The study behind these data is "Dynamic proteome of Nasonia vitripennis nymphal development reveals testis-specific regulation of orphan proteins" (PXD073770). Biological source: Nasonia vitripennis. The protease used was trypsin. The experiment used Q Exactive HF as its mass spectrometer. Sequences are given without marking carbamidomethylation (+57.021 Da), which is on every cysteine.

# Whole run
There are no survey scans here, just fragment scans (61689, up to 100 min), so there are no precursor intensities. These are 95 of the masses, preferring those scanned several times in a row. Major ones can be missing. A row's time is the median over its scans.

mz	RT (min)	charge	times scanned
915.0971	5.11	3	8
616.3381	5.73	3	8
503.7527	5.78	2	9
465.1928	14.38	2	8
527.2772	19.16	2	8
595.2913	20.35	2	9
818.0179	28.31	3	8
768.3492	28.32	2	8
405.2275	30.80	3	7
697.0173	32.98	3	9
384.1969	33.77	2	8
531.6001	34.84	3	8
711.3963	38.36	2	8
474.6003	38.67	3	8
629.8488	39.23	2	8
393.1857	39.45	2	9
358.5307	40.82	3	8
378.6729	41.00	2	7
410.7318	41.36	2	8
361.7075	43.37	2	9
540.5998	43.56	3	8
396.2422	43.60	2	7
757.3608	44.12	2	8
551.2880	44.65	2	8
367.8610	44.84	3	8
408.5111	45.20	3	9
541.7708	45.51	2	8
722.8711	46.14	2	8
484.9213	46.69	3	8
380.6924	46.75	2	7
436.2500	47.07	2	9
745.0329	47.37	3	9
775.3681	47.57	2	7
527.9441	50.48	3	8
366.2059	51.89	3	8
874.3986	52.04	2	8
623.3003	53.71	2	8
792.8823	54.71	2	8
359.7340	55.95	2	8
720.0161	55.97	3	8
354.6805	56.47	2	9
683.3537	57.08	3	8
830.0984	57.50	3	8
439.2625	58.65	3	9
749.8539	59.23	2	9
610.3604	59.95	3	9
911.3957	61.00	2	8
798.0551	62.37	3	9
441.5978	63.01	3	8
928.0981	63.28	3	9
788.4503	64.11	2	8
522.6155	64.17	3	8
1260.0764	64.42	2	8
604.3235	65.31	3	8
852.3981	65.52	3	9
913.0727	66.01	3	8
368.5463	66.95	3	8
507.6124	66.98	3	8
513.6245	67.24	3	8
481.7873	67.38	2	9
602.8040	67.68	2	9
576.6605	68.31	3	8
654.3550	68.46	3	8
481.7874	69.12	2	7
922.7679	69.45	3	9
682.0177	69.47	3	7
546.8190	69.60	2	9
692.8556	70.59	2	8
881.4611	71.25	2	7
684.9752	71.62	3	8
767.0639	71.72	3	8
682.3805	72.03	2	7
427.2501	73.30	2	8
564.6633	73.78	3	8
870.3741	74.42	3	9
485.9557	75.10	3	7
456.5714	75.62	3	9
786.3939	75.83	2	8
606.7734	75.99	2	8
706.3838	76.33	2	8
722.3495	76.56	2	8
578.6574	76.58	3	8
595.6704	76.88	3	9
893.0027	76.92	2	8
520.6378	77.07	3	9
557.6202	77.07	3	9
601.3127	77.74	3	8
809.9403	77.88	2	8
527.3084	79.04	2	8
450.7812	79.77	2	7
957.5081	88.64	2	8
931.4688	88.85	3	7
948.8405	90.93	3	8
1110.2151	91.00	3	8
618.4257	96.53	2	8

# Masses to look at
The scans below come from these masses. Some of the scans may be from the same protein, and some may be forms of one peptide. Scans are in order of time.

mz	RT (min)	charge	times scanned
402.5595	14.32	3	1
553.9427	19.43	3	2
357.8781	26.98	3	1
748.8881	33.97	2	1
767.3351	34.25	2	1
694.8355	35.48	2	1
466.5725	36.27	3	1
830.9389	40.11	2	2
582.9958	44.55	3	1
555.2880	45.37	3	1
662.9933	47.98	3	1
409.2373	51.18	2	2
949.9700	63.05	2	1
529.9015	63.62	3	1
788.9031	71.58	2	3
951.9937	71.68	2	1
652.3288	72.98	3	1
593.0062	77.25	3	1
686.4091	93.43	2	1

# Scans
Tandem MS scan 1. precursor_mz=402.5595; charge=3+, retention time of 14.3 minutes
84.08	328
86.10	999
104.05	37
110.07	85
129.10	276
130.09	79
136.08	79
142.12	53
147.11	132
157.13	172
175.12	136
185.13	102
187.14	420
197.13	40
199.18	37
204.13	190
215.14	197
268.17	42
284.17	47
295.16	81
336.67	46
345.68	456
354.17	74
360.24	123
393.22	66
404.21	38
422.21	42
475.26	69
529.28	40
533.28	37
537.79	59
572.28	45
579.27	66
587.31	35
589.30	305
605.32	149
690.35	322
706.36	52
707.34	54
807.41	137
Fragment ions:
ion	m/z
imm(L/I)	86.10
imm(K-NH3)	84.08
y1-H2O	129.10
a2	157.13
y5	605.32
y7	807.41
y1	147.11
b2	185.13
imm(H)	110.07
y1-NH3	130.09
y10-H2O++	537.79
y6	706.36
y2	284.17
b3-H2O	268.17
y7++	404.21
y5-H2O	587.31
Match: IATLTTPHSHK
Estimated probability: 99%

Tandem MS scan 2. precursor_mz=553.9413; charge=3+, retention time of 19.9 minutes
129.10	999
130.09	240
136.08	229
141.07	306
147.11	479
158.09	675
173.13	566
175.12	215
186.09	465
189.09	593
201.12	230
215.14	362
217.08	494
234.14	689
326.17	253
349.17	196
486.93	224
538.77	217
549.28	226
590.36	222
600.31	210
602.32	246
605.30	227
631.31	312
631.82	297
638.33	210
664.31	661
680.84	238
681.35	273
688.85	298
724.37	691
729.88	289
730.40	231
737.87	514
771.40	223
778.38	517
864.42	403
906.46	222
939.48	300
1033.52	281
Fragment ions:
ion	m/z
y1-H2O	129.10
y2	234.14
a2	158.09
y13++	737.87
y1	147.11
b2	186.09
y11++	631.31
y8	939.48
y1-NH3	130.09
y12++	680.84
imm(Y)	136.08
y5	590.36
y9++	538.77
y3	349.17
Match: NANVNAHYADLKDSK
Estimated probability: 99%

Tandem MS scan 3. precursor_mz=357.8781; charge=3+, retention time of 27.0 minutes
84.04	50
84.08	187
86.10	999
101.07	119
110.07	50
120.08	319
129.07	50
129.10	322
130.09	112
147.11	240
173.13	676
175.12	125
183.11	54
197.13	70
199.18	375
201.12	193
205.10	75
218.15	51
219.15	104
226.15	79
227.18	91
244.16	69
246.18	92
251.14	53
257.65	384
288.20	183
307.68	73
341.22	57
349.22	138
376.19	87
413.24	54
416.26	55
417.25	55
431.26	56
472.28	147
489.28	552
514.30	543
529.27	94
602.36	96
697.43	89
Fragment ions:
ion	m/z
y1-H2O	129.10
imm(F)	120.08
y1	147.11
imm(K-NH3)	84.08
y4	472.28
y6++	349.22
y1-NH3	130.09
a2	219.15
y2	246.18
y6	697.43
y8++	413.24
imm(E-H2O)	84.04
Match: VFGAPKPEVK
Estimated probability: 99%

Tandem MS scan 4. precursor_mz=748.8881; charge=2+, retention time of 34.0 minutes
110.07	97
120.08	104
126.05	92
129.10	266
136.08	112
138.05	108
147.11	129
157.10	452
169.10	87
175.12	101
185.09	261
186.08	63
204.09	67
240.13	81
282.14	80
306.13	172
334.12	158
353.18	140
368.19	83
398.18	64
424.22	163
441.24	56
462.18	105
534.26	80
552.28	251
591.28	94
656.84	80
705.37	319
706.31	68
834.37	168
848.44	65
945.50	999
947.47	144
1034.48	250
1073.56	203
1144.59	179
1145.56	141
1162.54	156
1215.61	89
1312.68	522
Fragment ions:
ion	m/z
y9	945.50
y13	1312.68
a2	157.10
y14++	705.37
b2	185.09
b6	552.28
y10	1073.56
y11	1144.59
b5	424.22
b4	353.18
y1	175.12
internal PA	169.10
internal PAAQ	368.19
internal PAA	240.13
b6-H2O	534.26
b3	282.14
y13++	656.84
y8	848.44
Match: SPPAAQPAAEITTSR
Estimated probability: 99%

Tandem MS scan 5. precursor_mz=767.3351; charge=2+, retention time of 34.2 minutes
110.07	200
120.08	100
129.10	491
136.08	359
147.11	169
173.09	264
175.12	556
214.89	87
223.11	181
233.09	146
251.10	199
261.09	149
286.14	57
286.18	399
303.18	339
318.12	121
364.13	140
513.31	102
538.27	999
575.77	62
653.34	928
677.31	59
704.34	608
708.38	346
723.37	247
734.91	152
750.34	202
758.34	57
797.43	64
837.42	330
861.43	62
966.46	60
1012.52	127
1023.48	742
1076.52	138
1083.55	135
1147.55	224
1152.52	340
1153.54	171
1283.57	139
Fragment ions:
ion	m/z
y4	538.27
y9	1023.48
y1	175.12
imm(Y)	136.08
y6	708.38
y10	1152.52
y7	837.42
imm(H)	110.07
b2	251.10
a2	223.11
internal ME	261.09
b2-H2O	233.09
b3-H2O	364.13
y11	1283.57
y8	966.46
Match: YSMEGEEGLPHER
Estimated probability: 99%

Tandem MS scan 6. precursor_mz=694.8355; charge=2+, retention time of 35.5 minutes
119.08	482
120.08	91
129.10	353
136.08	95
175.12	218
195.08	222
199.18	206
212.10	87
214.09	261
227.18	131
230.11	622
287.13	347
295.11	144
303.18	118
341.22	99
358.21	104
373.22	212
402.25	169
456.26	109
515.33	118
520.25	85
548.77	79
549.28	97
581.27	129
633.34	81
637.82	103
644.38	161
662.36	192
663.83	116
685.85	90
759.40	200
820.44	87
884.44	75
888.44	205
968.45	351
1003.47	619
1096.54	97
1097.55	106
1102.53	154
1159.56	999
Fragment ions:
ion	m/z
y10	1159.56
b2	230.11
y8	1003.47
b3	287.13
y1	175.12
y7	888.44
y6	759.40
y3	402.25
y5	644.38
y9	1102.53
y2	303.18
y4	515.33
internal IVQ	341.22
b2-H2O	212.10
Match: TQGVDEDEIVQR
Estimated probability: 99%

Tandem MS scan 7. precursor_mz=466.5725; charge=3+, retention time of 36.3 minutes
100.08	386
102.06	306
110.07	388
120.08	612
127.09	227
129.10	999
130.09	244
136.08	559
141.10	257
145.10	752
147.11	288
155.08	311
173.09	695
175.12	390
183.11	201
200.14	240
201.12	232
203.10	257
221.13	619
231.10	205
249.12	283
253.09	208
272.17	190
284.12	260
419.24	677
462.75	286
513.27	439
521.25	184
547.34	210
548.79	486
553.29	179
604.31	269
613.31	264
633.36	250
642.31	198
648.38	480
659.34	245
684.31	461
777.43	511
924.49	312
Fragment ions: nothing assigned
Match: none found

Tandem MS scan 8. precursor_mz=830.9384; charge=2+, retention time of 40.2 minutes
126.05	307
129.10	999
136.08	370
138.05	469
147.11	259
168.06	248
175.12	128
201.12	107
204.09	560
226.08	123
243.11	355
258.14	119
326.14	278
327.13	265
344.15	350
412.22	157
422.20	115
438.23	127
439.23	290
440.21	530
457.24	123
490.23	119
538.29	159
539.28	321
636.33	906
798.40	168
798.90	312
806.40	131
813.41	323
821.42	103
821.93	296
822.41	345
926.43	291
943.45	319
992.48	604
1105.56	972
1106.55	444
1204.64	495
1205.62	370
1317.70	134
Fragment ions:
ion	m/z
y1-H2O	129.10
y9	1105.56
y5	636.33
y8	992.48
b4-NH3	440.21
y10	1204.64
imm(Y)	136.08
b11-H2O	1205.62
b2	243.11
b3	344.15
p-NH3++	822.41
y4	539.28
p-H2O++	821.93
b4-H2O	439.23
b3-H2O	326.14
b3-NH3	327.13
y1	147.11
b5-H2O	538.29
y11	1317.70
y3	438.23
b4	457.24
b2-NH3	226.08
internal QPTY	490.23
y2-NH3	258.14
Match: QNTLVINNQPTYQK
Estimated probability: 99%

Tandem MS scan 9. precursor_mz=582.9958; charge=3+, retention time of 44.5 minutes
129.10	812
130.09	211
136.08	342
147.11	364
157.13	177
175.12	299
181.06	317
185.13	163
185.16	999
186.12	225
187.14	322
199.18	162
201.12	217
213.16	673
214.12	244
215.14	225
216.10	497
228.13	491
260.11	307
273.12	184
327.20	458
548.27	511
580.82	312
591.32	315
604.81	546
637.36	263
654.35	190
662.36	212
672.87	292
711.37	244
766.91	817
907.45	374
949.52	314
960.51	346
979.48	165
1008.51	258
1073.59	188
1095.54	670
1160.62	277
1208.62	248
Fragment ions:
ion	m/z
a2	185.16
b2	213.16
y11	1095.54
y12++	604.81
y11++	548.27
internal LNV	327.20
y9	907.45
y5	591.32
y1	175.12
y10	1008.51
y12	1208.62
y14++	711.37
y6	662.36
y13++	654.35
Match: VLLNVISTGSTASSNKR
Estimated probability: 99%
Another precursor seems to contribute: SQGMALSLGDKINSAQK/3 at m/z 583.30, with y1 147.11, b2 216.10, b3 273.12, y9 960.51, y10 1073.59, y11 1160.62

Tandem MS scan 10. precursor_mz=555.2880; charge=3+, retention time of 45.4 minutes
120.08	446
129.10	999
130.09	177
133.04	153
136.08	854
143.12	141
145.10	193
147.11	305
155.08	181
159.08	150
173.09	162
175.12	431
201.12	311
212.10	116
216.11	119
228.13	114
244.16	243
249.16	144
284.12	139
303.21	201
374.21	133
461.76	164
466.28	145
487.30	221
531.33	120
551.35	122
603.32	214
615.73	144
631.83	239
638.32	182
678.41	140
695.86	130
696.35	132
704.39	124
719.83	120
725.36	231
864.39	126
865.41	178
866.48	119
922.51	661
Fragment ions:
ion	m/z
y7	922.51
imm(F)	120.08
y1	175.12
y11++	631.83
y10++	603.32
y2	303.21
a2	145.10
b2-H2O	155.08
y7++	461.76
b2	173.09
internal PGE	284.12
y13++ iso1	696.35
y13++	695.86
y4	531.33
internal GPG	212.10
Match: ATTGAGPGEPFFVEKR
Estimated probability: 99%

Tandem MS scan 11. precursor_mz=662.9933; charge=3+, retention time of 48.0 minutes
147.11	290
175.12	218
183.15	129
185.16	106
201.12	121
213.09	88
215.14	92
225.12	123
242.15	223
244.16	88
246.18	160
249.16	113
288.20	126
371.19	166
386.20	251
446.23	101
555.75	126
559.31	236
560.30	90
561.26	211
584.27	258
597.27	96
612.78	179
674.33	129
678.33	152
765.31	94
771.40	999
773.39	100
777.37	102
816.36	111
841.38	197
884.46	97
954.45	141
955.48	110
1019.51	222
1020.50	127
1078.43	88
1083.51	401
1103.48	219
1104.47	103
Fragment ions:
ion	m/z
y7	771.40
y7++	386.20
b10	1103.48
y1	175.12
y5	561.26
b2	201.12
y4	446.23
Match: VTM(ox)HALM(ox)SEALPLDEAAR
Estimated probability: 90%
Another precursor seems to contribute: LQELYLM(ox)NER/2 at m/z 662.83, with b2 242.15, b3 371.19, y5 678.33, y6 841.38, y8 1083.51

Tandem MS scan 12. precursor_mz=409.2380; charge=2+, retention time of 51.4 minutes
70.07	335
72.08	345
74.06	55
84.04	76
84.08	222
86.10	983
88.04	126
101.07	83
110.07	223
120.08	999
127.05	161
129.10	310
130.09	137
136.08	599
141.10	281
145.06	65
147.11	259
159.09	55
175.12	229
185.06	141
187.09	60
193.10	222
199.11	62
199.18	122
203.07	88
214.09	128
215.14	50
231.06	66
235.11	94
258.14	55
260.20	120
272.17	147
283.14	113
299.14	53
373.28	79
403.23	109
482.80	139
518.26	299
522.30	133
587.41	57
Fragment ions:
ion	m/z
imm(L/I)	86.10
y1-H2O	129.10
y1	147.11
imm(K-NH3)	84.08
y1-NH3	130.09
a1	88.04
y2	260.20
a2	203.07
y3	373.28
b2	231.06
y5	587.41
imm(T)	74.06
Match: DDTLLLK
Estimated probability: 75%
Other candidates: another sequence or form 25%

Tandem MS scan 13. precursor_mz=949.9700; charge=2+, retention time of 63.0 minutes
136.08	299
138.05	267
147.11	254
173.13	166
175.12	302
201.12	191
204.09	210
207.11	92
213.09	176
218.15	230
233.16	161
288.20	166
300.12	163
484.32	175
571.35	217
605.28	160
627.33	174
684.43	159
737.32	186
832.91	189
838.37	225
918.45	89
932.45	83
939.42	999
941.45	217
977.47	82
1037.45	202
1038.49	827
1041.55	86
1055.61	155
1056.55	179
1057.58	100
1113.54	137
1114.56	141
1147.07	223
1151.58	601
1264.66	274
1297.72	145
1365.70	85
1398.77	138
Fragment ions:
ion	m/z
y9	939.42
y10	1038.49
y11	1151.58
y12	1264.66
y1	147.11
y2	218.15
y8	838.37
p-NH3++	941.45
y2-NH3	201.12
y16++	832.91
y7	737.32
internal PD	213.09
internal PDSTLL	627.33
internal SPD	300.12
a2	207.11
y13	1365.70
Match: FSPDSTLLVTTSSDETAK
Estimated probability: 99%

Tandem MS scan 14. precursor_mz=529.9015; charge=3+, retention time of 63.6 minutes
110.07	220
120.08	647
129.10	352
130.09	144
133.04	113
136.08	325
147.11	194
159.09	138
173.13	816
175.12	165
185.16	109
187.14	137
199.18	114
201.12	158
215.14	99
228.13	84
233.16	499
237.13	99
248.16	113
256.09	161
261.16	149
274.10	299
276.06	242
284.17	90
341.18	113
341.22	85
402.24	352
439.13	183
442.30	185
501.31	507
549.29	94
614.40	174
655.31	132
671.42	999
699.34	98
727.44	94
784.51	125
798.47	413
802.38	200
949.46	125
Fragment ions:
ion	m/z
a2	173.13
imm(F)	120.08
y1-H2O	129.10
imm(Y)	136.08
imm(H)	110.07
y6	802.38
y1	147.11
internal CDY	439.13
b2	201.12
y1-NH3	130.09
y5	655.31
y7	949.46
imm(C(cam))	133.04
y2	284.17
Match: SLCDYFFDQQHK
Estimated probability: 99%
Another precursor seems to contribute: GDTLGIVGLGR/2 at m/z 529.30, with y1 175.12, b3 274.10, y4 402.24, y5 501.31, y6 614.40, y7 671.42, y8 784.51

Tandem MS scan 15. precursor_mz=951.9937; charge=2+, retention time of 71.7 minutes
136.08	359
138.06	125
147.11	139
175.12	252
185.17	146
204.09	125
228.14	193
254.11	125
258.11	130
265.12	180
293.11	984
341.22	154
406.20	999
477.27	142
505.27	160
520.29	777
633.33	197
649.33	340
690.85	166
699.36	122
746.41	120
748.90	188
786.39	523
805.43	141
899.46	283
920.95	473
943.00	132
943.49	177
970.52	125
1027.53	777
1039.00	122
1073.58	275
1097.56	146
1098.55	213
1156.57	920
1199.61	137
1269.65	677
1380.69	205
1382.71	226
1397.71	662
Fragment ions:
ion	m/z
b3	406.20
b2	293.11
y10	1156.57
y4	520.29
y9	1027.53
y11	1269.65
y12	1397.71
y6	786.39
imm(Y)	136.08
y5	649.33
y7	899.46
y1	175.12
b12	1382.71
y12-NH3	1380.69
b5	633.33
internal VQ	228.14
y13++	748.90
a2	265.12
y12-NH3++	690.85
b4	505.27
internal LVQ	341.22
a4	477.27
y14++	805.43
internal EGA	258.11
y8	970.52
y12++	699.36
b6	746.41
Match: YELVQIEGAIHEPTFR at M+1
Estimated probability: 99%

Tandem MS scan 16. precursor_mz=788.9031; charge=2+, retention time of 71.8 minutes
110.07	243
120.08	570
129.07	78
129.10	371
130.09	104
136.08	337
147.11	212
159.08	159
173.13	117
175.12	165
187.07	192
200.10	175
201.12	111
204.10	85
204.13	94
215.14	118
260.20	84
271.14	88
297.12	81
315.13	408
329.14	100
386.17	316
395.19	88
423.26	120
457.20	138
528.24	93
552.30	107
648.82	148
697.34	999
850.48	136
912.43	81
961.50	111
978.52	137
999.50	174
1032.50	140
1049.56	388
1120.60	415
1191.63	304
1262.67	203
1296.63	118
Fragment ions:
ion	m/z
y10	1120.60
b3	315.13
y9	1049.56
y1-H2O	129.10
imm(Y)	136.08
b4	386.17
y11	1191.63
y1	147.11
y12	1262.67
b2	187.07
internal AQ	200.10
a2	159.08
y8	978.52
y3	423.26
y8-NH3	961.50
y4	552.30
y1-NH3	130.09
b6	528.24
internal AQA	271.14
y2	260.20
b3-H2O	297.12
Match: DAQAAAAQNALEYLK
Estimated probability: 99%

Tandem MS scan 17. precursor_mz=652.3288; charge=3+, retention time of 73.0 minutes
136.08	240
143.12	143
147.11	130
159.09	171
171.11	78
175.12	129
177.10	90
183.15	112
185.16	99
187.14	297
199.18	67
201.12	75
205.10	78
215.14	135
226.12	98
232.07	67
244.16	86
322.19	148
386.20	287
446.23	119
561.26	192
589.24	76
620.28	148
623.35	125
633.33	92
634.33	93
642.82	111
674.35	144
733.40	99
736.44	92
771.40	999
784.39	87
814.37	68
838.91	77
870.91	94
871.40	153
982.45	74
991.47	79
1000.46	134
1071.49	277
Against scan 11, this peptide measures about 31.99 Da lighter. Shared peaks include that scan's b2, y1, y4, y5, y7 and y7++. Moved by the same mass: scan 11's b10 to 1071.49.
Fragment ions:
ion	m/z
y7	771.40
y7++	386.20
b10	1071.49
y5	561.26
b8	871.40
internal HAL	322.19
y6	674.35
b9	1000.46
y1	175.12
y4	446.23
y12-H2O++	642.82
b7	784.39
b2	201.12
b9-H2O	982.45
Match: VTMHALMSEALPLDEAAR
Estimated probability: 99%

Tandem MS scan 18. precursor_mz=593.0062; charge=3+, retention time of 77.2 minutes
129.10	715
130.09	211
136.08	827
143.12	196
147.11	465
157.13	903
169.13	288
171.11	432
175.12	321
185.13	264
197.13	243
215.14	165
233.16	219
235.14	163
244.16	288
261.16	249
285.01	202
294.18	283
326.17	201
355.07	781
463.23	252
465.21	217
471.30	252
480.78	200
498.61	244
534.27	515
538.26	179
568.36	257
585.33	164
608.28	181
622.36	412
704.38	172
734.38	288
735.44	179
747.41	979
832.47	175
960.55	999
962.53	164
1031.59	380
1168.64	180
Fragment ions:
ion	m/z
y8	960.55
y13++	747.41
y1-H2O	129.10
internal PVEHA	534.27
y1	147.11
b2	171.11
y5	622.36
y9	1031.59
y2	294.18
internal PVEH	463.23
y13+++	498.61
y1-NH3	130.09
internal PVE	326.17
y8++	480.78
a2	143.12
y10	1168.64
y6	735.44
y15++	832.47
Match: LGLPVEHAPQISQLFK
Estimated probability: 99%

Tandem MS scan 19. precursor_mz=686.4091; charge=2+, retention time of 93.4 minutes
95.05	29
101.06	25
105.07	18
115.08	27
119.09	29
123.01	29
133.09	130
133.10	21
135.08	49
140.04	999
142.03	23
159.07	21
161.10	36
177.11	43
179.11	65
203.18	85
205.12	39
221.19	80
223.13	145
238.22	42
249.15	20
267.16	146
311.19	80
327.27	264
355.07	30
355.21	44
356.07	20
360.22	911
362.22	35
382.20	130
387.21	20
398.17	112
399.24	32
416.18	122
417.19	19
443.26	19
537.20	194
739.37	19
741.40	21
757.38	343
Fragment ions: nothing assigned
Match: unknown

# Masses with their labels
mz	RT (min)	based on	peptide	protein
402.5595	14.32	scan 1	IATLTTPHSHK	DRBM domain-containing protein (A0A7M7IS27)
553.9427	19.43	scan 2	NANVNAHYADLKDSK	DRBM domain-containing protein (A0A7M7IS27)
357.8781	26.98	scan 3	VFGAPKPEVK	Neuroglian (A0A7M7TAD1)
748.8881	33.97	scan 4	SPPAAQPAAEITTSR	Protein stoned-B (A0A7M7TDC4)
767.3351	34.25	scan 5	YSMEGEEGLPHER	DRBM domain-containing protein (A0A7M7IS27)
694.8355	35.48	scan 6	TQGVDEDEIVQR	DRBM domain-containing protein (A0A7M7IS27)
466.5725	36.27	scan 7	unlabelled	-
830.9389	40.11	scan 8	QNTLVINNQPTYQK	Neuroglian (A0A7M7TAD1)
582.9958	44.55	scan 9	VLLNVISTGSTASSNKR	Neuroglian (A0A7M7TAD1)
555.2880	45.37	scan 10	ATTGAGPGEPFFVEKR	Neuroglian (A0A7M7TAD1)
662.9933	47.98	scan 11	VTM(ox)HALM(ox)SEALPLDEAAR	DRBM domain-containing protein (A0A7M7IS27)
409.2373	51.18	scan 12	DDTLLLK (uncertain)	Heat shock protein 60 (A0A7M7G1E7), if the peptide is right
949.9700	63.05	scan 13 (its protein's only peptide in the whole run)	FSPDSTLLVTTSSDETAK	Target of rapamycin complex subunit lst8 (A0A7M7Q158) (rests on one peptide)
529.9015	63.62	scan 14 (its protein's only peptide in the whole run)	SLCDYFFDQQHK	MHD domain-containing protein (A0A7M7QN09) (rests on one peptide)
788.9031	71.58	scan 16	DAQAAAAQNALEYLK	DRBM domain-containing protein (A0A7M7IS27)
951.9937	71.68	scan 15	YELVQIEGAIHEPTFR at M+1	DRBM domain-containing protein (A0A7M7IS27)
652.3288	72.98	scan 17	VTMHALMSEALPLDEAAR	DRBM domain-containing protein (A0A7M7IS27)
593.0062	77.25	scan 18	LGLPVEHAPQISQLFK	Protein stoned-B (A0A7M7TDC4)
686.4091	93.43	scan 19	unlabelled	-

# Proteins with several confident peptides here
- Scans 1, 2, 5, 6, 11, 15, 16 and 17: 7 peptides of DRBM domain-containing protein (A0A7M7IS27). These scans cover residues 50-67, 95-110, 204-216, 259-296 and 384-398 of its 403 residues.
- Scans 3, 8, 9 and 10: 4 peptides of Neuroglian (A0A7M7TAD1). These scans cover residues 222-238, 449-458, 766-779 and 993-1008 of its 1254 residues.
- Scans 4 and 18: 2 peptides of Protein stoned-B (A0A7M7TDC4). These scans cover residues 309-323 and 762-777 of its 1173 residues.